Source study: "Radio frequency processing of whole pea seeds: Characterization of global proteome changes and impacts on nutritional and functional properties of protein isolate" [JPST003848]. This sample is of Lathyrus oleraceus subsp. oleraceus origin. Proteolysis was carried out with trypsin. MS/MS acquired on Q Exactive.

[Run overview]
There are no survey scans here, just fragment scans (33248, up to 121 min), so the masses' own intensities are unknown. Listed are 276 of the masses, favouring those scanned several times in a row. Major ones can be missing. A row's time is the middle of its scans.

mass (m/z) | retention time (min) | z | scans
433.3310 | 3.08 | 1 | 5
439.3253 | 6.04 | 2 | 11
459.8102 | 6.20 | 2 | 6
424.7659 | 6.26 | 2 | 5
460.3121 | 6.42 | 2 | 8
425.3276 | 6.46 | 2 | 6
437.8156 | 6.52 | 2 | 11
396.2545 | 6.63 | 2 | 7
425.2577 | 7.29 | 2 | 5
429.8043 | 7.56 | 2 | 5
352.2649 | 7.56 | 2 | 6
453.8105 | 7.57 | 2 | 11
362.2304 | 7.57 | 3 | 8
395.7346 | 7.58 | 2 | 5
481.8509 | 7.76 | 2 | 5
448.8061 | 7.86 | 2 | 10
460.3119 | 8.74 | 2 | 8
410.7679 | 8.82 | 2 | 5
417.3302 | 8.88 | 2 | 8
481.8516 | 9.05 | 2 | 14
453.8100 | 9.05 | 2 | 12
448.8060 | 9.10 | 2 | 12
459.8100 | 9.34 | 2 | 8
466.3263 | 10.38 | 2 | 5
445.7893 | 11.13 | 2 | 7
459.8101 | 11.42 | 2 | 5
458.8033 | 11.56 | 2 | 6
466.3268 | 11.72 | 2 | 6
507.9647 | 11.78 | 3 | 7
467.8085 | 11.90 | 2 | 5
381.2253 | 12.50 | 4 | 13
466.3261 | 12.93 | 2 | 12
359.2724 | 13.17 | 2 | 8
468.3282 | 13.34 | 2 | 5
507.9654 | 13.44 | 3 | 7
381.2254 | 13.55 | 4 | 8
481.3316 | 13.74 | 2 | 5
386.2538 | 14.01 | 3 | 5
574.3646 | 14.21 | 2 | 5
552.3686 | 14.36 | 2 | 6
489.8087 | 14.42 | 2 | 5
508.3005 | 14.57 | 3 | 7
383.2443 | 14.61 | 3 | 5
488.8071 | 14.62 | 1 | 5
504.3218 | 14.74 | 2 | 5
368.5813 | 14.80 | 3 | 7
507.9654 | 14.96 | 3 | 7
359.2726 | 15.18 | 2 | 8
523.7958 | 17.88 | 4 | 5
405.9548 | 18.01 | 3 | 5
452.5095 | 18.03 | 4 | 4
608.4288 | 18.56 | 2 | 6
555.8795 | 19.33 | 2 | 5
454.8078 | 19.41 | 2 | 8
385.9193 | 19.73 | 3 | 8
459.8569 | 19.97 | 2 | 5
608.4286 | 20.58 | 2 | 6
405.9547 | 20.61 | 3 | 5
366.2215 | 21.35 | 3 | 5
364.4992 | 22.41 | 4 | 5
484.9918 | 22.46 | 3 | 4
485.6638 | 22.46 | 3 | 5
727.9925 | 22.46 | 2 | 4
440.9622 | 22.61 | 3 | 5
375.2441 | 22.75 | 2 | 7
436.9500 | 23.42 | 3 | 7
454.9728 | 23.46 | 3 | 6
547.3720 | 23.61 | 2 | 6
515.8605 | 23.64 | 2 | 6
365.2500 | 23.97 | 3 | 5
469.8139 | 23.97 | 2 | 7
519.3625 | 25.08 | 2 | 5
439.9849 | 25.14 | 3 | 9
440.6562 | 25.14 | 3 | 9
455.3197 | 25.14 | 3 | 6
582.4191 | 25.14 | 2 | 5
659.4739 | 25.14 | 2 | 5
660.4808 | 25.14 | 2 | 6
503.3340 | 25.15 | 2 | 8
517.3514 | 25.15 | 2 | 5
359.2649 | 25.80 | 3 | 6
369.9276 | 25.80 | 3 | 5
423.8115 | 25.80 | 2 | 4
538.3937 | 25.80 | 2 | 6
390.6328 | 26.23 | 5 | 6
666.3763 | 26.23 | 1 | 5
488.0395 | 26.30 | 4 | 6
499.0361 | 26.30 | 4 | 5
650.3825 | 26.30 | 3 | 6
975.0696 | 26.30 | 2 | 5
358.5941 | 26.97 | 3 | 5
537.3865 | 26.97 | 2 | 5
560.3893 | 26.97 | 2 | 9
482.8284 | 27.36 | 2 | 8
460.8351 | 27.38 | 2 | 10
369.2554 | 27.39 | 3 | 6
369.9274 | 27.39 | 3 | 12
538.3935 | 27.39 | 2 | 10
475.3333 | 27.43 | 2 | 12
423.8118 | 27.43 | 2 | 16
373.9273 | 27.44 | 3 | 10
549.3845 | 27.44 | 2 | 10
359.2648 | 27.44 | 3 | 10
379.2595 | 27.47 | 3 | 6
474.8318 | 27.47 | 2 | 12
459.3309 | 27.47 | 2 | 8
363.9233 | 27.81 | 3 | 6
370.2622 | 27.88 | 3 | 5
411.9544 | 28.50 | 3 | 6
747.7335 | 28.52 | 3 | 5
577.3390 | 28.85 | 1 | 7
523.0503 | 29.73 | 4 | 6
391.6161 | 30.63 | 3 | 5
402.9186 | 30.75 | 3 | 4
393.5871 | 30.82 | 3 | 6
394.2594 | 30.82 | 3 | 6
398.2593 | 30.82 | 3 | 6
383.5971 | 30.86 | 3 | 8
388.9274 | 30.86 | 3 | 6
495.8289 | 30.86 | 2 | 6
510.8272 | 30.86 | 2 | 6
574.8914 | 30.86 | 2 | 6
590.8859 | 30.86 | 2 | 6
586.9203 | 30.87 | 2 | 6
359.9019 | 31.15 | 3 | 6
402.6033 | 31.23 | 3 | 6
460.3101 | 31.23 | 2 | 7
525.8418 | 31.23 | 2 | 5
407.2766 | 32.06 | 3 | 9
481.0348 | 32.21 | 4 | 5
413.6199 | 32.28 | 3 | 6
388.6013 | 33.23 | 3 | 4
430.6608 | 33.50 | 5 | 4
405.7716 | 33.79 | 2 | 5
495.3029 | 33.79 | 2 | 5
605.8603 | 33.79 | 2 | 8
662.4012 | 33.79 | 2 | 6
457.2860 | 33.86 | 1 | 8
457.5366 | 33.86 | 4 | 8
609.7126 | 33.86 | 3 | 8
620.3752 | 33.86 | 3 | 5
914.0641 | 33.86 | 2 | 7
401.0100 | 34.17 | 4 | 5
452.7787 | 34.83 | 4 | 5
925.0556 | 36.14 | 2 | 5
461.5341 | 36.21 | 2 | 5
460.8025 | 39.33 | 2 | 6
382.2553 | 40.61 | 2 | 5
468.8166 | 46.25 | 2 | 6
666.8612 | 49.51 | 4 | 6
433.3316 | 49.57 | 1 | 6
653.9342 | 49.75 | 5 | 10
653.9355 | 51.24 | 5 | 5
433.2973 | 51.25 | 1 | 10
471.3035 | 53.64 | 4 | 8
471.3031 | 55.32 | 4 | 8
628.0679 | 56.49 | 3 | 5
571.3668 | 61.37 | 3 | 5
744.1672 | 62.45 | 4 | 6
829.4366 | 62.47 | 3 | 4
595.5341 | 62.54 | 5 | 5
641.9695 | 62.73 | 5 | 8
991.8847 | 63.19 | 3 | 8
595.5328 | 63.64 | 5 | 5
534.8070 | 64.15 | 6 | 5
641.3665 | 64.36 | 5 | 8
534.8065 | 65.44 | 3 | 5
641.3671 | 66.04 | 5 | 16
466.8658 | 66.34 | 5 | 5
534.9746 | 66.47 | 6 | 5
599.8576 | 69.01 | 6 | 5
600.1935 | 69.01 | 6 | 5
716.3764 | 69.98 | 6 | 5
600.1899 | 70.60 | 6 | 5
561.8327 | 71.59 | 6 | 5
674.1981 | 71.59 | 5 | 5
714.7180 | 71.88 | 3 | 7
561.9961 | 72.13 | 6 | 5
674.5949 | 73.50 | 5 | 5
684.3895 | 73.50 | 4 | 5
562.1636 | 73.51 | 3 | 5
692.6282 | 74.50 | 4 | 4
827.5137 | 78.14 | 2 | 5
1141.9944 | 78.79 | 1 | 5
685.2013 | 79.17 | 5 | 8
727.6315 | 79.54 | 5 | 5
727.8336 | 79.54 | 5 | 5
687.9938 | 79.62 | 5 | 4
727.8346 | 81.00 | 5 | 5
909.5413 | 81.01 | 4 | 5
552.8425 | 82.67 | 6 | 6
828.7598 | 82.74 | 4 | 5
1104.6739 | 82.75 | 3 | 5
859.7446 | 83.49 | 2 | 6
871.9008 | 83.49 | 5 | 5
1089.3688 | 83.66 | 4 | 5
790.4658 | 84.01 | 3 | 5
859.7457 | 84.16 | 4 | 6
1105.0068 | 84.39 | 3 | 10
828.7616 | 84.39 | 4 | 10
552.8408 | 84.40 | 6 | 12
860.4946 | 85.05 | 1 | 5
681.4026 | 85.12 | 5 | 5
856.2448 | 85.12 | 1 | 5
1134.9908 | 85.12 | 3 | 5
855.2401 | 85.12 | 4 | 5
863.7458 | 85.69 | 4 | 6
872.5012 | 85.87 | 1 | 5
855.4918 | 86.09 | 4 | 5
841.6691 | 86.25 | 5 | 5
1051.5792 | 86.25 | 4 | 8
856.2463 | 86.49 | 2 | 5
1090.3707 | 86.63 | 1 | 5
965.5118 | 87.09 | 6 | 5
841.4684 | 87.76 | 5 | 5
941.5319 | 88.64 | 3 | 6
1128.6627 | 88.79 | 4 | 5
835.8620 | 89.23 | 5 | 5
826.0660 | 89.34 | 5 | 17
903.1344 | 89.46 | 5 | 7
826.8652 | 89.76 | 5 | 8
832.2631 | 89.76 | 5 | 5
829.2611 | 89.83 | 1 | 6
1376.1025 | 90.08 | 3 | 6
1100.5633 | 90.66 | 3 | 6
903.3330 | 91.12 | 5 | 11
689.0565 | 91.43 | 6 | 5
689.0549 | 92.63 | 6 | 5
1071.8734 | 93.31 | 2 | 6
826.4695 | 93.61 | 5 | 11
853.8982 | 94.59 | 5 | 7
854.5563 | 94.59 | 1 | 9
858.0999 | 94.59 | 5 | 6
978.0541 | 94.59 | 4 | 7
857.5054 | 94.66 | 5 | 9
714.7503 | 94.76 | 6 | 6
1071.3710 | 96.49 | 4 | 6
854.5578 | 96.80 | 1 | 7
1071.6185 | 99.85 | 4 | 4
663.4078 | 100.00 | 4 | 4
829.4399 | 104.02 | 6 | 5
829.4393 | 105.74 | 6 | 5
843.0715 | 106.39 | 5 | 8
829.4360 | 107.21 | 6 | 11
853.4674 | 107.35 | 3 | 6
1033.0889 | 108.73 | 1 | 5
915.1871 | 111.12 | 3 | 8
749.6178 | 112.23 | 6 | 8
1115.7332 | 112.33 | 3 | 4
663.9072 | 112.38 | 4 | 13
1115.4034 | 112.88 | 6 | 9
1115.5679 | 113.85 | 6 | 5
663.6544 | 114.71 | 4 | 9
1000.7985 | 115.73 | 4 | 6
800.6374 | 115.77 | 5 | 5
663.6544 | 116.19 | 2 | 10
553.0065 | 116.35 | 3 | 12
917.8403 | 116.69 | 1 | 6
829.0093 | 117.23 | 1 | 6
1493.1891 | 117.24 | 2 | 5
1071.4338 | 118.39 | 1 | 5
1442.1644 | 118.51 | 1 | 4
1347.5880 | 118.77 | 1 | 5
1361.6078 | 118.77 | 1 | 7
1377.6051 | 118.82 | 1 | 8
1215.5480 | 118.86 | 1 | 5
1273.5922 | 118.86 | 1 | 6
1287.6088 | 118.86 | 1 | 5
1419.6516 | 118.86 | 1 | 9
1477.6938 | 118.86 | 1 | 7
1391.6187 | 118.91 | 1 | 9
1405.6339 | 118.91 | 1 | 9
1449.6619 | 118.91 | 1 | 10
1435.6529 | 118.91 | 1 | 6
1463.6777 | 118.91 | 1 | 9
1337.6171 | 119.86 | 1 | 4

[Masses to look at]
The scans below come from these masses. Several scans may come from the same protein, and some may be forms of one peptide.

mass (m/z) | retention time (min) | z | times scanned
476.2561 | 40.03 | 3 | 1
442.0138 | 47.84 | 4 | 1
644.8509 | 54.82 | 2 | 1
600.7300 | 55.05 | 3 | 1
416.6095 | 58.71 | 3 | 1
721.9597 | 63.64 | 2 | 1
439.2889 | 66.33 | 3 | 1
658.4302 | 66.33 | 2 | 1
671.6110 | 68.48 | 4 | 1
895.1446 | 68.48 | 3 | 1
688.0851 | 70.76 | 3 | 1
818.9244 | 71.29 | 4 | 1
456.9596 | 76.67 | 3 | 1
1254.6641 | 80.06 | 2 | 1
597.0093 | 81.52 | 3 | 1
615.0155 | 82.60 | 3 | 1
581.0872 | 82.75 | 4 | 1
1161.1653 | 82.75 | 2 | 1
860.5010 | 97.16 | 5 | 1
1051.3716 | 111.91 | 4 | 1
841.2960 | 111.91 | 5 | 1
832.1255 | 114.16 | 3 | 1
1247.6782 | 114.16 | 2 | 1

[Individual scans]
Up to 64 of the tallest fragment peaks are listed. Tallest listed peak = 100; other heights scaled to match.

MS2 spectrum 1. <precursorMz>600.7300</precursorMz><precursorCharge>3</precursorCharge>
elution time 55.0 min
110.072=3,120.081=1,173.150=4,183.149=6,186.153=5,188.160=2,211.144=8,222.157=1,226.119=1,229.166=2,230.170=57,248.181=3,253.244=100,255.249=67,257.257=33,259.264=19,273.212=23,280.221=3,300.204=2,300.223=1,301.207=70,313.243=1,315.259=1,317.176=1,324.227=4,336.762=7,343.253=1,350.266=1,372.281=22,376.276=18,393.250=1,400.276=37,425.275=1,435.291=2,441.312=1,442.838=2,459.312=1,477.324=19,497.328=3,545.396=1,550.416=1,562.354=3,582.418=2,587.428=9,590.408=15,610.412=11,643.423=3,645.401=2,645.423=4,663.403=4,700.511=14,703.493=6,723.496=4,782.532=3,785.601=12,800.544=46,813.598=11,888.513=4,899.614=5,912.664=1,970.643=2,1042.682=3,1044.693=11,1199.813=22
Ions assigned: [(376.28, "y1 +K[+229.1629]"), (562.35, "y2 +W"), (663.40, "y3 +T"), (888.51, "y5 +PQ"), (587.43, "b1 +[+229.1629]-K[+229.1629]"), (700.51, "b2 +L"), (813.60, "b3 +I"), (912.66, "b4 +V"), (785.60, "a3"), (230.17, "tag ion")]
Putative peptide: [+229.1629]-K[+229.1629]LIVPQTWK[+229.1629] - 0.90
From: phenylalanine--tRNA ligase (KIW84_074277, A0A9D4VRW7)
Probably co-isolated: [+229.1629]-AVPLLTK[+229.1629] (2+), giving b2 400.28, y2 477.32, b3 497.33, y3 590.41, b4 610.41, y4 703.49, b5 723.50, y5 800.54, y6 899.61

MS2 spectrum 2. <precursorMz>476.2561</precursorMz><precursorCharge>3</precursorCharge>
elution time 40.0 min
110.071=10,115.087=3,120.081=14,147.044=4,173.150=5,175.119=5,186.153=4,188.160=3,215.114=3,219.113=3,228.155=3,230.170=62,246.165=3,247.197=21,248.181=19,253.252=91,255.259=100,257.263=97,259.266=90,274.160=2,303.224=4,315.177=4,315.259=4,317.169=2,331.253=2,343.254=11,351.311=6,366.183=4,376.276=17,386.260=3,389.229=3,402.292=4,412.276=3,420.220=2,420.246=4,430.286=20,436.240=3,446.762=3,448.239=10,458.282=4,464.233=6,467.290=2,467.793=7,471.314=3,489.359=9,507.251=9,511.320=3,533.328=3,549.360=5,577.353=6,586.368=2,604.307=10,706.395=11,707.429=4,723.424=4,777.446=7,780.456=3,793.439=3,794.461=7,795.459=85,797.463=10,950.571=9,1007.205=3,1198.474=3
Ions assigned: none
Putative peptide: unknown

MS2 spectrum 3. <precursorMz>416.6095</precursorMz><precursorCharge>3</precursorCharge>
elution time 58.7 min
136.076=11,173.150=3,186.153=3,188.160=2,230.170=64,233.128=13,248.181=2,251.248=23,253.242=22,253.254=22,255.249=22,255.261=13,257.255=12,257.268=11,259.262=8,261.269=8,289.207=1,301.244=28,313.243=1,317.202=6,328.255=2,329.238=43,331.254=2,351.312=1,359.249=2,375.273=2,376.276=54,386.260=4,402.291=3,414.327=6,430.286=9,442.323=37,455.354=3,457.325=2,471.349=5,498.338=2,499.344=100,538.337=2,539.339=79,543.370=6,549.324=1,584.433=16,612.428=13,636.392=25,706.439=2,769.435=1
Ions assigned: [(376.28, "y1 +K[+229.1629]"), (539.34, "y2 +Y"), (636.39, "y3 +P"), (329.24, "b1 +[+229.1629]-V"), (442.32, "b2 +L"), (499.34, "b3 +G"), (612.43, "b4 +L"), (359.25, "y1-NH3"), (301.24, "a1"), (414.33, "a2"), (471.35, "a3"), (584.43, "a4"), (136.08, "Y immonium"), (230.17, "tag ion")]
Putative peptide: [+229.1629]-VLGLPYK[+229.1629] - 0.98
From: Serpin domain-containing protein (KIW84_051541, A0A9D4WMC9)

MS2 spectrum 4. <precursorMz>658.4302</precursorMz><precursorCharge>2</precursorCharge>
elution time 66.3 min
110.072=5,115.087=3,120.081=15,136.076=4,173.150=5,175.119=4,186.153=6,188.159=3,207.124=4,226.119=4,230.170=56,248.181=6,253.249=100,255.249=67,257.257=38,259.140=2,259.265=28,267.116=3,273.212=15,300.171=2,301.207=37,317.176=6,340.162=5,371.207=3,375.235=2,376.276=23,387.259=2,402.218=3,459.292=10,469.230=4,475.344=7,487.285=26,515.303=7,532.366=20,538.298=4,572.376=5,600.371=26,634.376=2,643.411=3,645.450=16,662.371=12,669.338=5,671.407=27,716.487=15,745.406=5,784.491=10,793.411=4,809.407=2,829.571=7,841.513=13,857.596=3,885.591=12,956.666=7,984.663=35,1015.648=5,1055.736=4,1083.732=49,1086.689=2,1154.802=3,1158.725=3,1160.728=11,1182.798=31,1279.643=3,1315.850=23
Ions assigned: [(376.28, "y1 +K[+229.1629]"), (475.34, "y2 +V"), (532.37, "y3 +G"), (645.45, "y4 +L"), (716.49, "y5 +A"), (829.57, "y6 +L"), (1015.65, "y7 +W"), (301.21, "b1 +[+229.1629]-A"), (487.29, "b2 +W"), (600.37, "b3 +L"), (671.41, "b4 +A"), (784.49, "b5 +L"), (841.51, "b6 +G"), (273.21, "a1"), (459.29, "a2"), (572.38, "a3"), (643.41, "a4"), (1315.85, "prec"), (371.21, "internal-WLA"), (230.17, "tag ion")]
Putative peptide: [+229.1629]-AWLALGVK[+229.1629] - 0.99
From: ERBB-3 BINDING PROTEIN 1 (KIW84_056729, A0A9D4X406)

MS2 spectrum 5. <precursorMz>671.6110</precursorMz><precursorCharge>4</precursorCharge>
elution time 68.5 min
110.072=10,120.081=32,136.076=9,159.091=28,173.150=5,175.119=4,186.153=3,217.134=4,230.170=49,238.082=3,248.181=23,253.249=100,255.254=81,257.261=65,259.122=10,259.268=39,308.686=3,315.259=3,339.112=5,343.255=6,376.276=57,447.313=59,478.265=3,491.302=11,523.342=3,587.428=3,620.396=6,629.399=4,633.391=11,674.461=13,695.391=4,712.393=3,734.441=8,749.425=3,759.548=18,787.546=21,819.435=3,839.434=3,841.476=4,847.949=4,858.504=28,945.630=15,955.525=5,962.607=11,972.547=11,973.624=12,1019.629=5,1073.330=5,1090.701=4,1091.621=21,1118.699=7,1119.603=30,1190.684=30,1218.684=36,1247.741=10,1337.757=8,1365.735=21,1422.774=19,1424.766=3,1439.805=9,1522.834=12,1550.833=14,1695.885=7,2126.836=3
Ions assigned: [(376.28, "y1 +K[+229.1629]"), (447.31, "y2 +A"), (633.39, "y3 +W"), (343.26, "b1 +[+229.1629]-I"), (858.50, "b5"), (972.55, "b6 +N"), (1218.68, "b8 +FV"), (1422.77, "b10 +FG"), (1550.83, "b11 +Q"), (819.44, "b12(2+) +S"), (847.95, "b13(2+) +G"), (308.69, "y3-NH3(2+)"), (629.40, "b3-NH3"), (841.48, "b5-NH3"), (955.53, "b6-NH3"), (478.27, "b6-NH3(2+)"), (839.43, "b13-NH3(2+)"), (315.26, "a1"), (1190.68, "a8"), (1522.83, "a11"), (120.08, "F immonium"), (159.09, "W immonium"), (230.17, "tag ion")]
Putative peptide: [+229.1629]-IFRPDNFVFGQSGAGNNWAK[+229.1629] - 0.99
From: Tubulin beta-1 chain (TUBB1, P29500) (or a close relative)

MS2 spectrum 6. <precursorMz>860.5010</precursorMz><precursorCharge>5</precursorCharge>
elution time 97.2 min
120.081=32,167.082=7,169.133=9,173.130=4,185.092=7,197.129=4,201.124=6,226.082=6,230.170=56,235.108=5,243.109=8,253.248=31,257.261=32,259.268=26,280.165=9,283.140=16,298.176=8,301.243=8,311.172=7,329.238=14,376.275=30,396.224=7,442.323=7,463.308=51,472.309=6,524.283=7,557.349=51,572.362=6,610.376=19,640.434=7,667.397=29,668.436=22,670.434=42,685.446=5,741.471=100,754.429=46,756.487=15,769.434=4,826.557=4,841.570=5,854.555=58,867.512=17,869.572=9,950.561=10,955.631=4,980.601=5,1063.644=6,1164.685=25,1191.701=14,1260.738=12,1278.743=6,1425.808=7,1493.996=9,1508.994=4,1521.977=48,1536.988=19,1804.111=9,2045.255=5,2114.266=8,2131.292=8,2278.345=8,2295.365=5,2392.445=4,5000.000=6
Ions assigned: none
Putative peptide: unassigned

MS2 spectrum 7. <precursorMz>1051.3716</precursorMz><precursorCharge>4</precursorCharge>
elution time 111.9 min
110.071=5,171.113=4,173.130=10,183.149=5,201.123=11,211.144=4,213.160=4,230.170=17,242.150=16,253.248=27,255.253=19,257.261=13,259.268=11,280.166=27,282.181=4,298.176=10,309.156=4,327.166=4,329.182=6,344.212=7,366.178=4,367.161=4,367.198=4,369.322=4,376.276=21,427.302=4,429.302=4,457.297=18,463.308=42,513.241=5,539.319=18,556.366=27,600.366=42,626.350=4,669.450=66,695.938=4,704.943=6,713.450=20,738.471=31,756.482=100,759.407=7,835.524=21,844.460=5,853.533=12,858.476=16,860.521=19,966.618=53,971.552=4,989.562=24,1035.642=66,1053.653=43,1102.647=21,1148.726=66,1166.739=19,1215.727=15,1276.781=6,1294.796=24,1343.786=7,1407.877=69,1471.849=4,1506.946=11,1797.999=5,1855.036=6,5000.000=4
Ions assigned: [(376.28, "y1 +K[+229.1629]"), (463.31, "y2 +S"), (600.37, "y3 +H"), (713.45, "y4 +L"), (860.52, "y5 +F"), (989.56, "y6 +E"), (1102.65, "y7 +L"), (1215.73, "y8 +L"), (1343.79, "y9 +Q"), (1471.85, "y10 +Q"), (1798.00, "y13 +PTQ"), (1855.04, "y14 +G"), (344.21, "b1 +[+229.1629]-N"), (457.30, "b2 +I"), (556.37, "b3 +V"), (669.45, "b4 +L"), (756.48, "b5 +S"), (853.53, "b6 +P"), (966.62, "b7 +L"), (1053.65, "b8 +S"), (1166.74, "b9 +L"), (1294.80, "b10 +Q"), (1407.88, "b11 +L"), (1506.95, "b12 +V"), (971.55, "y6-H2O"), (738.47, "b5-H2O"), (835.52, "b6-H2O"), (1035.64, "b8-H2O"), (1148.73, "b9-H2O"), (1276.78, "b10-H2O"), (429.30, "a2"), (173.13, "internal-LS-CO"), (183.15, "internal-PL-CO"), (201.12, "internal-LS"), (211.14, "internal-PL"), (213.16, "internal-IV"), (242.15, "internal-LQ"), (280.17, "internal-LSP-H2O"), (298.18, "internal-LSP"), (309.16, "internal-PTQ-H2O"), (327.17, "internal-PTQ"), (329.18, "internal-SLQ"), (539.32, "internal-PLSLQ"), (110.07, "H immonium"), (230.17, "tag ion")]
Putative peptide: [+229.1629]-NIVLSPLSLQLVLSIIAAGSEGPTQQQLLEFLHSK[+229.1629] - 0.90
From: Serpin domain-containing protein (KIW84_051541, A0A9D4WMC9)

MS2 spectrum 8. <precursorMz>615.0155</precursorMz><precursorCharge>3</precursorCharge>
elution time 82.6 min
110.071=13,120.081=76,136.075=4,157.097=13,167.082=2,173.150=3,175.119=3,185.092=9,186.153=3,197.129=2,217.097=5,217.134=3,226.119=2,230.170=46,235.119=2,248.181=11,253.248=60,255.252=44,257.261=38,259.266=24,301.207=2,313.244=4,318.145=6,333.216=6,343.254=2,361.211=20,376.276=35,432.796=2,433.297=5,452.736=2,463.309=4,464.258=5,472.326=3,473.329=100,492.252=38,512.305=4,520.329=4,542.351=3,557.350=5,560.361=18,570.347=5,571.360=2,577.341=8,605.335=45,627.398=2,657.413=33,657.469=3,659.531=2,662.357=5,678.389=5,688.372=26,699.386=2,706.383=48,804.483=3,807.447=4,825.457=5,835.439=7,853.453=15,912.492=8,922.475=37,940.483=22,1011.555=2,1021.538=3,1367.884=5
Ions assigned: [(376.28, "y1 +K[+229.1629]"), (473.33, "y2 +P"), (560.36, "y3 +S"), (657.41, "y4 +P"), (804.48, "y5 +F"), (361.21, "b1 +[+229.1629]-M"), (492.25, "b2 +M"), (605.34, "b3 +L"), (706.38, "b4 +T"), (853.45, "b5 +F"), (940.48, "b6 +S"), (542.35, "y3-H2O"), (688.37, "b4-H2O"), (835.44, "b5-H2O"), (922.48, "b6-H2O"), (1021.54, "b7-H2O"), (333.22, "a1"), (464.26, "a2"), (577.34, "a3"), (678.39, "a4"), (825.46, "a5"), (912.49, "a6"), (157.10, "internal-PS-CO"), (167.08, "internal-PS-H2O"), (185.09, "internal-PS"), (120.08, "F immonium"), (230.17, "tag ion")]
Putative peptide: [+229.1629]-MMLTFSVFPSPK[+229.1629] - 0.99
From: Tubulin beta-1 chain (TUBB1, P29500) (or a close relative)

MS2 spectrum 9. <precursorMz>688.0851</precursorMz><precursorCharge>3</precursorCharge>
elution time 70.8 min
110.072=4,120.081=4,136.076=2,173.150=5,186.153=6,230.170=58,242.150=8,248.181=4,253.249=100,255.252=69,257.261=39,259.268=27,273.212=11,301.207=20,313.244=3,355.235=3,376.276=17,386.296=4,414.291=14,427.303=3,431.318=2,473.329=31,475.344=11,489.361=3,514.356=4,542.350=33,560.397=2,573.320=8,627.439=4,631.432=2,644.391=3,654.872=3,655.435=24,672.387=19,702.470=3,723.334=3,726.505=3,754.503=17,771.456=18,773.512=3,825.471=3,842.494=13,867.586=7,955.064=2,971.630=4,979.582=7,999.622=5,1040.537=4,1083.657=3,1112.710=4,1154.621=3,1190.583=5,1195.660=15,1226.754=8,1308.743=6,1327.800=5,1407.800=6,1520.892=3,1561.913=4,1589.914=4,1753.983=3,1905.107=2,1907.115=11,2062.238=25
Ions assigned: [(376.28, "y1 +K[+229.1629]"), (473.33, "y2 +P"), (979.58, "y4 +C[+45.9877]K[+229.1629]"), (1195.66, "y6 +SE"), (1308.74, "y7 +I"), (654.87, "y7(2+)"), (1407.80, "y8 +V"), (1520.89, "y9 +L"), (301.21, "b1 +[+229.1629]-A"), (414.29, "b2 +L"), (542.35, "b3 +Q"), (655.44, "b4 +L"), (754.50, "b5 +V"), (867.59, "b6 +I"), (1083.66, "b8 +SE"), (1589.91, "b10 +C[+45.9877]K[+229.1629]"), (273.21, "a1"), (386.30, "a2"), (514.36, "a3"), (627.44, "a4"), (726.51, "a5"), (1561.91, "a10"), (2062.24, "prec"), (355.24, "internal-LQL"), (723.33, "internal-SEC[+45.9877]K[+229.1629]"), (230.17, "tag ion")]
Putative peptide: [+229.1629]-ALQLVISEC[+45.9877]K[+229.1629]PK[+229.1629] - 0.90
From: ERBB-3 BINDING PROTEIN 1 (KIW84_056729, A0A9D4X406)

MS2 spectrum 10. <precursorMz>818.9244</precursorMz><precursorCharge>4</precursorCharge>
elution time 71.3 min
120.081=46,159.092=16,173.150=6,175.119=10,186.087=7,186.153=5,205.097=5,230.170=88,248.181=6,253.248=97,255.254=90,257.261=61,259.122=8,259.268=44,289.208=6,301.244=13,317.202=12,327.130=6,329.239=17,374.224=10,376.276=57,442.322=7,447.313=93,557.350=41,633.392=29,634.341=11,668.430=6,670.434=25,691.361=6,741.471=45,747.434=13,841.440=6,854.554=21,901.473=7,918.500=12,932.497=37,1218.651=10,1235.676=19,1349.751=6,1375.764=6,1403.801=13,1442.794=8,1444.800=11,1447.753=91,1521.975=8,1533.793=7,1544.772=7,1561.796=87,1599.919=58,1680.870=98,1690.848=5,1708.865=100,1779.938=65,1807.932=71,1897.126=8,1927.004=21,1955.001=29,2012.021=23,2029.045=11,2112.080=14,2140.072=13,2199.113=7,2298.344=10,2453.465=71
Relative to scan 5, the neutral mass is about 589.25 Da heavier. Shared peaks include scan 5's y1, y2 and y3. Shifted by that mass: scan 5's b1 to 932.50 (b7 here), b5 to 1447.75 (b11 here), b6 to 1561.80 (b12 here), b8 to 1807.93 (b14 here), b10 to 2012.02 (b16 here).
Ions assigned: [(376.28, "y1 +K[+229.1629]"), (447.31, "y2 +A"), (633.39, "y3 +W"), (747.43, "y4 +N"), (918.50, "y6 +GN"), (317.20, "b1 +[+229.1629]-S"), (374.22, "b2 +G"), (634.34, "b4 +PY"), (691.36, "b5 +G"), (932.50, "b7 +QI"), (1235.68, "b9 +FR"), (1447.75, "b11 +PD"), (1561.80, "b12 +N"), (1708.87, "b13 +F"), (1807.93, "b14 +V"), (1955.00, "b15 +F"), (2012.02, "b16 +G"), (2140.07, "b17 +Q"), (901.47, "y6-NH3"), (1218.65, "b9-NH3"), (1544.77, "b12-NH3"), (1690.85, "b13-H2O"), (289.21, "a1"), (1533.79, "a12"), (1680.87, "a13"), (1779.94, "a14"), (1927.00, "a15"), (2112.08, "a17"), (186.09, "internal-GQ"), (205.10, "internal-FG"), (327.13, "internal-PDN"), (120.08, "F immonium"), (159.09, "W immonium"), (230.17, "tag ion")]
Putative peptide: [+229.1629]-SGPYGQIFRPDNFVFGQSGAGNNWAK[+229.1629] - 0.99
From: Tubulin beta-1 chain (TUBB1, P29500) (or a close relative)

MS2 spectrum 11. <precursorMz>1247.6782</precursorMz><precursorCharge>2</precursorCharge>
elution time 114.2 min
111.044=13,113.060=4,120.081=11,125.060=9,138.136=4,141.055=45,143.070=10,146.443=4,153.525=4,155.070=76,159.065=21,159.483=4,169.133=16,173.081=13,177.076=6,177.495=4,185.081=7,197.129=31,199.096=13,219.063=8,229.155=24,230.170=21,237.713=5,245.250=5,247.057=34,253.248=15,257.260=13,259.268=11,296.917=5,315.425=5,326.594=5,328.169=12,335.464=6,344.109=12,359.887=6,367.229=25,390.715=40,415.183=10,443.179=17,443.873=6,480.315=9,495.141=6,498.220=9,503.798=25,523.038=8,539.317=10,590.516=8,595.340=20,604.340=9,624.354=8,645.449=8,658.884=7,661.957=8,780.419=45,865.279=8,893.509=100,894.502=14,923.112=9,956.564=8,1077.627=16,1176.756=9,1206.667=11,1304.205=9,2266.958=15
Ions assigned: [(229.16, "y2 +PL"), (367.23, "b1 +[+229.1629]-H"), (480.32, "b2 +I"), (595.34, "b3 +D"), (780.42, "b5 +AN"), (893.51, "b6 +L"), (1077.63, "b8 +LA"), (1206.67, "b9 +E"), (328.17, "internal-PVM"), (344.11, "internal-PC[+45.9877]P"), (443.18, "internal-PC[+45.9877]PV"), (120.08, "F immonium"), (230.17, "tag ion")]
Putative peptide: [+229.1629]-HIDANLLAEFIPC[+45.9877]PVMLLPL - 0.90
From: Universal stress protein (KIW84_043098, A0A9D4XHF0)

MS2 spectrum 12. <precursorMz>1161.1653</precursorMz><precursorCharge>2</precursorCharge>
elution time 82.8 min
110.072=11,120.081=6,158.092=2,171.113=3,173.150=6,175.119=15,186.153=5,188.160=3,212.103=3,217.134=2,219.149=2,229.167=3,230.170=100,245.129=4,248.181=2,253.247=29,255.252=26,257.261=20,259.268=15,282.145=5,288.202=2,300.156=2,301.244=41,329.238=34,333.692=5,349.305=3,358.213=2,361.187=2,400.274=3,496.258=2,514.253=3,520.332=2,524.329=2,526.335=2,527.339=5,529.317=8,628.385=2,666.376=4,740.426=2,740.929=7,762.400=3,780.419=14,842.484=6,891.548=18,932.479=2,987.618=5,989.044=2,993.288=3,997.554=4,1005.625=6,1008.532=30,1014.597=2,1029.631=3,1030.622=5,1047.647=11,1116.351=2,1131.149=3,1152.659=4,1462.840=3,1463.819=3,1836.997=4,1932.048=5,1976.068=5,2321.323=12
Ions assigned: [(175.12, "y1 +R"), (288.20, "y2 +I"), (891.55, "y7"), (1047.65, "y8 +R"), (740.43, "y12(2+)"), (329.24, "b1 +[+229.1629]-V"), (527.34, "b3 +PT"), (628.39, "b4 +T"), (842.48, "b6 +VD"), (158.09, "y1-NH3"), (1030.62, "y8-NH3"), (1976.07, "y17-NH3"), (301.24, "a1"), (1152.66, "prec-NH3(2+)"), (2321.32, "prec"), (282.15, "internal-PTT-H2O"), (300.16, "internal-PTT"), (358.21, "internal-PFL"), (514.25, "internal-PTTVD"), (120.08, "F immonium"), (230.17, "tag ion")]
Putative peptide: [+229.1629]-VPTTVDFVADRPFLFVIR - 0.90
From: Serpin domain-containing protein (KIW84_051541, A0A9D4WMC9)

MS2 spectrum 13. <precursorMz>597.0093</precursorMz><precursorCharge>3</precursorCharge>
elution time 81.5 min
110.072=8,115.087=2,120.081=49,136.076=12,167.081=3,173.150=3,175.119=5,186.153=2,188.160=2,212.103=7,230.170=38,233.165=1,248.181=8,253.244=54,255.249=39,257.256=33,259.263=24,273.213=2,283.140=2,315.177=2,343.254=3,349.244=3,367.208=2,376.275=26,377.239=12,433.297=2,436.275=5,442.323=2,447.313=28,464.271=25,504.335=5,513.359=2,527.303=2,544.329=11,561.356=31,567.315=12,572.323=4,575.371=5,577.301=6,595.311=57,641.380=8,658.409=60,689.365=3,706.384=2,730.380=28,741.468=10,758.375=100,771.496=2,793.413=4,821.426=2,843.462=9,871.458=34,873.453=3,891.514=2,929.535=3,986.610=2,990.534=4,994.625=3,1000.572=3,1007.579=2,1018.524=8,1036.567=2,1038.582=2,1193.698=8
Ions assigned: [(376.28, "y1 +K[+229.1629]"), (447.31, "y2 +A"), (561.36, "y3 +N"), (658.41, "y4 +P"), (771.50, "y5 +L"), (377.24, "b1 +[+229.1629]-F"), (464.27, "b2 +S"), (595.31, "b3 +M"), (758.38, "b4 +Y"), (871.46, "b5 +I"), (1018.52, "b6 +F"), (544.33, "y3-NH3"), (641.38, "y4-NH3"), (577.30, "b3-H2O"), (349.24, "a1"), (436.28, "a2"), (567.32, "a3"), (730.38, "a4"), (843.46, "a5"), (990.53, "a6"), (212.10, "internal-PN"), (283.14, "internal-PNA"), (120.08, "F immonium"), (136.08, "Y immonium"), (230.17, "tag ion")]
Putative peptide: [+229.1629]-FSMYIFLPNAK[+229.1629] - 0.99
From: Serpin domain-containing protein (KIW84_051541, A0A9D4WMC9)

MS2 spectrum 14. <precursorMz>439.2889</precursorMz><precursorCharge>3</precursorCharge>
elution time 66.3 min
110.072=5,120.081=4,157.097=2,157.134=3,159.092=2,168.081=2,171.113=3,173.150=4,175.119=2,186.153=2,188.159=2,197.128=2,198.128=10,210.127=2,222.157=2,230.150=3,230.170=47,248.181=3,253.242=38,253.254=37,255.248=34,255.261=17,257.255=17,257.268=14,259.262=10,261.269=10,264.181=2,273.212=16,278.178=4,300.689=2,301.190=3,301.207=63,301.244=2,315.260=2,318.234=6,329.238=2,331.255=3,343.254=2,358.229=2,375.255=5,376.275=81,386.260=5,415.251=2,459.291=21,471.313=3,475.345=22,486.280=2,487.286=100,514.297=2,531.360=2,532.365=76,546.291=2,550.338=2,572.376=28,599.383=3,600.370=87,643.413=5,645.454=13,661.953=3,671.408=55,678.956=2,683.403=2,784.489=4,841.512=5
The same neutral mass as scan 4, at another charge and at about the same time. The peaks in common include scan 4's b3, b4, b5, b6, y1, y2, y3 and y4.
Ions assigned: [(376.28, "y1 +K[+229.1629]"), (475.35, "y2 +V"), (532.37, "y3 +G"), (645.45, "y4 +L"), (301.21, "b1 +[+229.1629]-A"), (487.29, "b2 +W"), (600.37, "b3 +L"), (671.41, "b4 +A"), (784.49, "b5 +L"), (841.51, "b6 +G"), (273.21, "a1"), (459.29, "a2"), (572.38, "a3"), (643.41, "a4"), (157.10, "internal-GV"), (171.11, "internal-LG"), (159.09, "W immonium"), (230.17, "tag ion")]
Putative peptide: [+229.1629]-AWLALGVK[+229.1629] - 0.99
From: ERBB-3 BINDING PROTEIN 1 (KIW84_056729, A0A9D4X406)

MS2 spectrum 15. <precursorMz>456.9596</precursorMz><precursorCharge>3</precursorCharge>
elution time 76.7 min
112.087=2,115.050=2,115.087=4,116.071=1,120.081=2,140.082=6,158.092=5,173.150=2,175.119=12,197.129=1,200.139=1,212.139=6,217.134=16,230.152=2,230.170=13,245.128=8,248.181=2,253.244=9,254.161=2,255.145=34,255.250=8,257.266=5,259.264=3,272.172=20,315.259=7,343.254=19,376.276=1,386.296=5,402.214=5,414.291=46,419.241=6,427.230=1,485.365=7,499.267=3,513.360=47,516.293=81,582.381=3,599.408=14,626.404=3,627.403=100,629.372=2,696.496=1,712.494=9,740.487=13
Ions assigned: [(175.12, "y1 +R"), (272.17, "y2 +P"), (419.24, "y3 +F"), (516.29, "y4 +P"), (629.37, "y5 +I"), (343.25, "b1 +[+229.1629]-L"), (414.29, "b2 +A"), (513.36, "b3 +V"), (627.40, "b4 +N"), (740.49, "b5 +L"), (158.09, "y1-NH3"), (254.16, "y2-H2O"), (255.15, "y2-NH3"), (402.21, "y3-NH3"), (499.27, "y4-NH3"), (315.26, "a1"), (386.30, "a2"), (485.37, "a3"), (599.41, "a4"), (712.49, "a5"), (217.13, "internal-PF-CO"), (245.13, "internal-PF"), (112.09, "R-NH3 immonium"), (120.08, "F immonium"), (230.17, "tag ion")]
Putative peptide: [+229.1629]-LAVNLIPFPR - 0.99
From: Tubulin beta-1 chain (TUBB1, P29500) (or a close relative)

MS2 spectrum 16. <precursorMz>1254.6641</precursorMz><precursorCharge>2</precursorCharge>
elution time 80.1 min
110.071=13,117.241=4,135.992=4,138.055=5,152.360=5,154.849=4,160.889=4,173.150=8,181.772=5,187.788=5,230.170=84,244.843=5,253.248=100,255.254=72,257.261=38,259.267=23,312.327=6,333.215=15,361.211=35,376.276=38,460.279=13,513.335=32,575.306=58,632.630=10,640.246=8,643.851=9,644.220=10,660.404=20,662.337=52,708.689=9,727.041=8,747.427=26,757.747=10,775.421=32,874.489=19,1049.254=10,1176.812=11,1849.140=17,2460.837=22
Ions assigned: [(376.28, "y1 +K[+229.1629]"), (513.34, "y2 +H"), (660.40, "y3 +F"), (361.21, "b1 +[+229.1629]-M"), (460.28, "b2 +V"), (575.31, "b3 +D"), (662.34, "b4 +S"), (775.42, "b5 +L"), (874.49, "b6 +V"), (333.22, "a1"), (747.43, "a5"), (110.07, "H immonium"), (230.17, "tag ion")]
Putative peptide: [+229.1629]-MVDSLVGQNLC[+45.9877]VSNIFHK[+229.1629] - 0.90
From: Serpin domain-containing protein (KIW84_051541, A0A9D4WMC9)

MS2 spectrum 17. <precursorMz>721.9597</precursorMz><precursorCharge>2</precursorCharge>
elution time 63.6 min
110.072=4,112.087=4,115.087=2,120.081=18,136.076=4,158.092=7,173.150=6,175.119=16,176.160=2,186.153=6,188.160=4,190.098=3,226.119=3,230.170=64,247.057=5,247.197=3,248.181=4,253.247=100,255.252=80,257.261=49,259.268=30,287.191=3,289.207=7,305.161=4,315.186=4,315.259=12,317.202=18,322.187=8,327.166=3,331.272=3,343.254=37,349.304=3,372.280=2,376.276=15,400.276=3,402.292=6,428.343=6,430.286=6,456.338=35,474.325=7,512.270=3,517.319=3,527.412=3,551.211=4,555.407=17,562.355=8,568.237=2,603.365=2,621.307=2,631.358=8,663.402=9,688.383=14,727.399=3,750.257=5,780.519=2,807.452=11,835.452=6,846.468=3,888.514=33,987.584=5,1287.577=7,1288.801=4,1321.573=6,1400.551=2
Relative to scan 1, this peptide measures about 357.26 Da lighter. The peaks in common include that scan's y1, y2, y3 and y5. Moved by the same mass: that scan's b2 to 343.25 (b1 here), b3 to 456.34 (b2 here), b4 to 555.41 (b3 here).
Ions assigned: [(376.28, "y1 +K[+229.1629]"), (562.36, "y2 +W"), (663.40, "y3 +T"), (888.51, "y5 +PQ"), (987.58, "y6 +V"), (343.25, "b1 +[+229.1629]-L"), (456.34, "b2 +I"), (555.41, "b3 +V"), (780.52, "b5 +PQ"), (315.26, "a1"), (428.34, "a2"), (527.41, "a3"), (327.17, "internal-PQT"), (230.17, "tag ion")]
Putative peptide: [+229.1629]-LIVPQTWK[+229.1629] - 0.99
From: phenylalanine--tRNA ligase (KIW84_074277, A0A9D4VRW7)

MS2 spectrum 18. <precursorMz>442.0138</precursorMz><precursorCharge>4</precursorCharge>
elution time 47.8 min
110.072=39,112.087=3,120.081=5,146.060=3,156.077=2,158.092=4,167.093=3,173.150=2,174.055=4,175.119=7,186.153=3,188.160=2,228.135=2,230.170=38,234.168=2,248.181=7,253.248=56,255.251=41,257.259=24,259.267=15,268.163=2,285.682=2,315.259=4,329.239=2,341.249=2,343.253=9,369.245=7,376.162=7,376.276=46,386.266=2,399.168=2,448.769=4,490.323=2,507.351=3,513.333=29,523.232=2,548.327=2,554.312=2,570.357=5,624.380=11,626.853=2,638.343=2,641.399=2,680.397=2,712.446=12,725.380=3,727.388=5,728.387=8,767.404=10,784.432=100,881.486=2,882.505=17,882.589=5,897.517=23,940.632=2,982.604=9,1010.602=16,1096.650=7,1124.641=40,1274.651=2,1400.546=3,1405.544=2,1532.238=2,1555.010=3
Ions assigned: [(376.28, "y1 +K[+229.1629]"), (513.33, "y2 +H"), (570.36, "y3 +G"), (285.68, "y3(2+)"), (641.40, "y4 +A"), (784.43, "b4"), (897.52, "b5 +I"), (1010.60, "b6 +L"), (1124.64, "b7 +N"), (626.85, "b9(2+) +AG"), (767.40, "b4-NH3"), (554.31, "b7-NH3(2+)"), (982.60, "a6"), (1096.65, "a7"), (228.14, "internal-LN"), (399.17, "internal-PWD"), (110.07, "H immonium"), (112.09, "R-NH3 immonium"), (230.17, "tag ion")]
Putative peptide: [+229.1629]-RPWDILNAGHK[+229.1629] - 0.99
From: a variant or close relative of methionine--tRNA ligase (KIW84_073848, A0A9D4ZZL0)

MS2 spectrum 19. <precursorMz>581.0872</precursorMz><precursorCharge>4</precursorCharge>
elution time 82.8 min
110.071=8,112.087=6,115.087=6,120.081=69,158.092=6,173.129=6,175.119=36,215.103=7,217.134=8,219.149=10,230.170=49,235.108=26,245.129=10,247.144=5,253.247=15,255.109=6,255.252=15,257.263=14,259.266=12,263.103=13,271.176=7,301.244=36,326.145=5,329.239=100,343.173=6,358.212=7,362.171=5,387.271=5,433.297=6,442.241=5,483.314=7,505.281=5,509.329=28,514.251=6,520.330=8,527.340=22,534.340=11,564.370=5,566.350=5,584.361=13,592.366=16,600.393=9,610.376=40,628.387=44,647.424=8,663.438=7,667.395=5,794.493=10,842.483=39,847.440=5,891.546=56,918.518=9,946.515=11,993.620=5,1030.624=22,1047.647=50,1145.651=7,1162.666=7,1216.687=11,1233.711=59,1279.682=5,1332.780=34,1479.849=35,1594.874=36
Same neutral mass as scan 12, at another charge and at about the same time. Shared peaks include that scan's b1, b3, b4, b6, y1, y7 and y8.
Ions assigned: [(175.12, "y1 +R"), (387.27, "y3 +VI"), (534.34, "y4 +F"), (647.42, "y5 +L"), (794.49, "y6 +F"), (891.55, "y7 +P"), (1047.65, "y8 +R"), (1162.67, "y9 +D"), (1233.71, "y10 +A"), (1332.78, "y11 +V"), (1479.85, "y12 +F"), (1594.87, "y13 +D"), (329.24, "b1 +[+229.1629]-V"), (527.34, "b3 +PT"), (628.39, "b4 +T"), (842.48, "b6 +VD"), (158.09, "y1-NH3"), (271.18, "y2-NH3"), (1030.62, "y8-NH3"), (1145.65, "y9-NH3"), (1216.69, "y10-NH3"), (509.33, "b3-H2O"), (610.38, "b4-H2O"), (301.24, "a1"), (600.39, "a4"), (215.10, "internal-VD"), (217.13, "internal-PF-CO"), (219.15, "internal-FV-CO"), (235.11, "internal-DF-CO"), (245.13, "internal-PF"), (247.14, "internal-FV"), (263.10, "internal-DF"), (343.17, "internal-ADR"), (358.21, "internal-PFL"), (362.17, "internal-VDF"), (442.24, "internal-VADR"), (505.28, "internal-PFLF"), (514.25, "internal-PTTVD"), (112.09, "R-NH3 immonium"), (120.08, "F immonium"), (230.17, "tag ion")]
Putative peptide: [+229.1629]-VPTTVDFVADRPFLFVIR - 0.99
From: Serpin domain-containing protein (KIW84_051541, A0A9D4WMC9)

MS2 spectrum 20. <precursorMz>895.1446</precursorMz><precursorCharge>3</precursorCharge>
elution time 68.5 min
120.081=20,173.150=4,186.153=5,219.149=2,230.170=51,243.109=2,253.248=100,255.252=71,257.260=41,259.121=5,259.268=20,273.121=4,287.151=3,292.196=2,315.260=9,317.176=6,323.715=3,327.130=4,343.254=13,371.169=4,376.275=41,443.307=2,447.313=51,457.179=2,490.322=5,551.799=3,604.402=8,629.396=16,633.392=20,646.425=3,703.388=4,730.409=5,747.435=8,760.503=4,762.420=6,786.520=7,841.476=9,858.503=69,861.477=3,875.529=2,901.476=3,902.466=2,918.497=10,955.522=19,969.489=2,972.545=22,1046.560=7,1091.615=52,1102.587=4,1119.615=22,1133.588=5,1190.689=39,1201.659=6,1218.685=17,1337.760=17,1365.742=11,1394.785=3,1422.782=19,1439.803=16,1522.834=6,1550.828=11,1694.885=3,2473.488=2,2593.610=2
Same neutral mass as scan 5, at another charge and at about the same time. The peaks in common include scan 5's b5, b6, b8, b10, b11, y1, y2 and y3.
Ions assigned: [(376.28, "y1 +K[+229.1629]"), (447.31, "y2 +A"), (633.39, "y3 +W"), (747.44, "y4 +N"), (861.48, "y5 +N"), (918.50, "y6 +G"), (1046.56, "y8 +GA"), (1133.59, "y9 +S"), (343.25, "b1 +[+229.1629]-I"), (490.32, "b2 +F"), (646.43, "b3 +R"), (323.72, "b3(2+)"), (858.50, "b5 +PD"), (972.55, "b6 +N"), (1119.62, "b7 +F"), (1218.69, "b8 +V"), (1365.74, "b9 +F"), (1422.78, "b10 +G"), (1550.83, "b11 +Q"), (1694.89, "b13 +SG"), (730.41, "y4-NH3"), (901.48, "y6-NH3"), (629.40, "b3-NH3"), (841.48, "b5-NH3"), (955.52, "b6-NH3"), (1102.59, "b7-NH3"), (551.80, "b7-NH3(2+)"), (1201.66, "b8-NH3"), (315.26, "a1"), (1091.62, "a7"), (1190.69, "a8"), (1337.76, "a9"), (1394.79, "a10"), (1522.83, "a11"), (243.11, "internal-AGN"), (273.12, "internal-GQS"), (327.13, "internal-PDN"), (120.08, "F immonium"), (230.17, "tag ion")]
Putative peptide: [+229.1629]-IFRPDNFVFGQSGAGNNWAK[+229.1629] - 0.99
From: Tubulin beta-1 chain (TUBB1, P29500) (or a close relative)

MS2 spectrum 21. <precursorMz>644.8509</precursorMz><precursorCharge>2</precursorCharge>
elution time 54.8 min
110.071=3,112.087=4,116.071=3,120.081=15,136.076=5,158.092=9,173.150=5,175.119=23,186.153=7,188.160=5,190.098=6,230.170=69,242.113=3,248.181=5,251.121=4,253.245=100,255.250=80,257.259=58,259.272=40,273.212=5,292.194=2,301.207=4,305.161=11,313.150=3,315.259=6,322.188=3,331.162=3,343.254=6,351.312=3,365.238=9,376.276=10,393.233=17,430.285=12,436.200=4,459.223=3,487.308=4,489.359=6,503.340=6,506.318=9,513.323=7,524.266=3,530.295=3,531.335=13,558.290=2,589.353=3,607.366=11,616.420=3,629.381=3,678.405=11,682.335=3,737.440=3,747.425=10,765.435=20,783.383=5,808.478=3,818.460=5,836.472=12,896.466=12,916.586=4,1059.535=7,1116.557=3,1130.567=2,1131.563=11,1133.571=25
Ions assigned: [(175.12, "y1 +R"), (322.19, "y2 +F"), (524.27, "y4 +AM"), (682.34, "y6 +AS"), (783.38, "y7 +T"), (896.47, "y8 +L"), (393.23, "b1 +[+229.1629]-Y"), (506.32, "b2 +L"), (607.37, "b3 +T"), (678.41, "b4 +A"), (765.44, "b5 +S"), (836.47, "b6 +A"), (158.09, "y1-NH3"), (305.16, "y2-NH3"), (436.20, "y3-NH3"), (589.35, "b3-H2O"), (747.43, "b5-H2O"), (818.46, "b6-H2O"), (365.24, "a1"), (737.44, "a5"), (808.48, "a6"), (331.16, "internal-TASA"), (112.09, "R-NH3 immonium"), (120.08, "F immonium"), (136.08, "Y immonium"), (230.17, "tag ion")]
Putative peptide: [+229.1629]-YLTASAMFR - 0.99
From: Tubulin beta-1 chain (TUBB1, P29500) (or a close relative)

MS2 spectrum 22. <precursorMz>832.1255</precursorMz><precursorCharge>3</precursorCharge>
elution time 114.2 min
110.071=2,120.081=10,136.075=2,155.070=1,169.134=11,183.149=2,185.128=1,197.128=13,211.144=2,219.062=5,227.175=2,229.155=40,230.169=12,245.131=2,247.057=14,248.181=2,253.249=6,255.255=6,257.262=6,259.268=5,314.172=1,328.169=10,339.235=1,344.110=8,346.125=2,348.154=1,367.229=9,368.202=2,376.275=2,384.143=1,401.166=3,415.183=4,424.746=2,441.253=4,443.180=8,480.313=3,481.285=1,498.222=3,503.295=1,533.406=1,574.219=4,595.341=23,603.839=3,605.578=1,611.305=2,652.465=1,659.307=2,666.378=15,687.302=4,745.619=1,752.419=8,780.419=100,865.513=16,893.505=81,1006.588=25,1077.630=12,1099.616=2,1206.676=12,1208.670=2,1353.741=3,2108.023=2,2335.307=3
Same neutral mass as scan 11, at another charge and at about the same time. The peaks in common include scan 11's b1, b2, b3, b5, b6, b8, b9 and y2.
Ions assigned: [(229.16, "y2 +PL"), (367.23, "b1 +[+229.1629]-H"), (480.31, "b2 +I"), (595.34, "b3 +D"), (666.38, "b4 +A"), (780.42, "b5 +N"), (893.51, "b6 +L"), (1006.59, "b7 +L"), (1077.63, "b8 +A"), (1206.68, "b9 +E"), (603.84, "b9(2+)"), (1353.74, "b10 +F"), (211.14, "y2-H2O"), (339.24, "a1"), (865.51, "a6"), (169.13, "internal-PV-CO"), (185.13, "internal-LA"), (197.13, "internal-PV"), (219.06, "internal-PC[+45.9877]-CO"), (227.18, "internal-LL"), (245.13, "internal-ML"), (247.06, "internal-PC[+45.9877]"), (314.17, "internal-LAE"), (328.17, "internal-PVM"), (344.11, "internal-PC[+45.9877]P"), (346.13, "internal-C[+45.9877]PV"), (348.15, "internal-AEF"), (441.25, "internal-PVML"), (443.18, "internal-PC[+45.9877]PV"), (574.22, "internal-PC[+45.9877]PVM"), (687.30, "internal-PC[+45.9877]PVML"), (110.07, "H immonium"), (120.08, "F immonium"), (230.17, "tag ion")]
Putative peptide: [+229.1629]-HIDANLLAEFIPC[+45.9877]PVMLLPL - 0.90
From: Universal stress protein (KIW84_043098, A0A9D4XHF0)

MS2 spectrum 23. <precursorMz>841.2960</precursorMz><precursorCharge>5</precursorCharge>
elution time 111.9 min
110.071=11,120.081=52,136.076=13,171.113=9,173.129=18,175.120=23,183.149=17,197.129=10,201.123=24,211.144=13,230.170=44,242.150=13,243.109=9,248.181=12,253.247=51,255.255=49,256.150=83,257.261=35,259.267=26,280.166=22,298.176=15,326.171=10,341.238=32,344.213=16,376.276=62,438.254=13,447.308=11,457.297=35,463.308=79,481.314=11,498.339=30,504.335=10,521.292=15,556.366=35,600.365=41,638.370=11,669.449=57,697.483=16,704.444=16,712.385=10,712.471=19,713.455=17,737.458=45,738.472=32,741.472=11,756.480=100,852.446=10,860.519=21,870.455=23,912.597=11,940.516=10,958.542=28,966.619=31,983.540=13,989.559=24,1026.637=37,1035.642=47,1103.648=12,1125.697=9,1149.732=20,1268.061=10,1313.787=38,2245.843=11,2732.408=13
Same neutral mass as scan 7, in a different charge state and at about the same time. Recurring here: that scan's b5, b7, y1, y2, y3, y4, y5 and y6.
Ions assigned: [(376.28, "y1 +K[+229.1629]"), (463.31, "y2 +S"), (600.37, "y3 +H"), (713.46, "y4 +L"), (860.52, "y5 +F"), (989.56, "y6 +E"), (344.21, "b1 +[+229.1629]-N"), (457.30, "b2 +I"), (556.37, "b3 +V"), (669.45, "b4 +L"), (756.48, "b5 +S"), (966.62, "b7 +PL"), (983.54, "y15-H2O(2+)"), (738.47, "b5-H2O"), (1035.64, "b8-H2O"), (173.13, "internal-LS-CO"), (183.15, "internal-PL-CO"), (201.12, "internal-LS"), (211.14, "internal-PL"), (242.15, "internal-LQ"), (280.17, "internal-LSP-H2O"), (298.18, "internal-LSP"), (110.07, "H immonium"), (120.08, "F immonium"), (230.17, "tag ion")]
Putative peptide: [+229.1629]-NIVLSPLSLQLVLSIIAAGSEGPTQQQLLEFLHSK[+229.1629] - 0.90
From: Serpin domain-containing protein (KIW84_051541, A0A9D4WMC9)

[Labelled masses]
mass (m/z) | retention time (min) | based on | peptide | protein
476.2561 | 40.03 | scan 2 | unassigned | -
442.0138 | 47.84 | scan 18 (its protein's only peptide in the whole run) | [+229.1629]-RPWDILNAGHK[+229.1629] | a variant or close relative of methionine--tRNA ligase (A0A9D4ZZL0) (rests on one peptide)
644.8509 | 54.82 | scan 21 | [+229.1629]-YLTASAMFR | TUBB1 (or a close relative)
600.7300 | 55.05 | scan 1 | [+229.1629]-K[+229.1629]LIVPQTWK[+229.1629] | phenylalanine--tRNA ligase (A0A9D4VRW7)
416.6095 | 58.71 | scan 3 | [+229.1629]-VLGLPYK[+229.1629] | Serpin domain-containing protein (A0A9D4WMC9)
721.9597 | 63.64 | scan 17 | [+229.1629]-LIVPQTWK[+229.1629] | phenylalanine--tRNA ligase (A0A9D4VRW7)
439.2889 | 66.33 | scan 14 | [+229.1629]-AWLALGVK[+229.1629] | ERBB-3 BINDING PROTEIN 1 (A0A9D4X406)
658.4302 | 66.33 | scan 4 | [+229.1629]-AWLALGVK[+229.1629] | ERBB-3 BINDING PROTEIN 1 (A0A9D4X406)
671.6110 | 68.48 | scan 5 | [+229.1629]-IFRPDNFVFGQSGAGNNWAK[+229.1629] | TUBB1 (or a close relative)
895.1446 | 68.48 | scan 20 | [+229.1629]-IFRPDNFVFGQSGAGNNWAK[+229.1629] | TUBB1 (or a close relative)
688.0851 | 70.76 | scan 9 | [+229.1629]-ALQLVISEC[+45.9877]K[+229.1629]PK[+229.1629] | ERBB-3 BINDING PROTEIN 1 (A0A9D4X406)
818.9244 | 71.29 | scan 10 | [+229.1629]-SGPYGQIFRPDNFVFGQSGAGNNWAK[+229.1629] | TUBB1 (or a close relative)
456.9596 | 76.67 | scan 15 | [+229.1629]-LAVNLIPFPR | TUBB1 (or a close relative)
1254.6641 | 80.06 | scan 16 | [+229.1629]-MVDSLVGQNLC[+45.9877]VSNIFHK[+229.1629] | Serpin domain-containing protein (A0A9D4WMC9)
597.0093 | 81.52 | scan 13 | [+229.1629]-FSMYIFLPNAK[+229.1629] | Serpin domain-containing protein (A0A9D4WMC9)
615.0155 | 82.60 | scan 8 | [+229.1629]-MMLTFSVFPSPK[+229.1629] | TUBB1 (or a close relative)
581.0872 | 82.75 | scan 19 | [+229.1629]-VPTTVDFVADRPFLFVIR | Serpin domain-containing protein (A0A9D4WMC9)
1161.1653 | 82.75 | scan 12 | [+229.1629]-VPTTVDFVADRPFLFVIR | Serpin domain-containing protein (A0A9D4WMC9)
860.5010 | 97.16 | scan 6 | unassigned | -
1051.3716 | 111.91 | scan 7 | [+229.1629]-NIVLSPLSLQLVLSIIAAGSEGPTQQQLLEFLHSK[+229.1629] | Serpin domain-containing protein (A0A9D4WMC9)
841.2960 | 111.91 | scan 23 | [+229.1629]-NIVLSPLSLQLVLSIIAAGSEGPTQQQLLEFLHSK[+229.1629] | Serpin domain-containing protein (A0A9D4WMC9)
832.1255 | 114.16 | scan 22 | [+229.1629]-HIDANLLAEFIPC[+45.9877]PVMLLPL | Universal stress protein (A0A9D4XHF0)
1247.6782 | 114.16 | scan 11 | [+229.1629]-HIDANLLAEFIPC[+45.9877]PVMLLPL | Universal stress protein (A0A9D4XHF0)

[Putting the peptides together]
- Scans 1 and 17: 2 peptides of phenylalanine--tRNA ligase (KIW84_074277, A0A9D4VRW7). These scans cover residues 154-162 of its 488 residues.
- Scans 3, 7, 12, 13, 16, 19 and 23: 5 peptides of Serpin domain-containing protein (KIW84_051541, A0A9D4WMC9). These scans cover residues 31-65, 221-227, 235-245, 310-327 and 354-371 of its 390 residues.
- Scans 4, 9 and 14: 2 peptides of ERBB-3 BINDING PROTEIN 1 (KIW84_056729, A0A9D4X406). These scans cover residues 32-43 and 350-357 of its 396 residues.
- Scans 5, 8, 10, 15, 20 and 21: 5 peptides of Tubulin beta-1 chain (TUBB1, P29500). These scans cover residues 78-103, 163-174, 253-262 and 310-318 of its 450 residues. Each could also come from a close relative.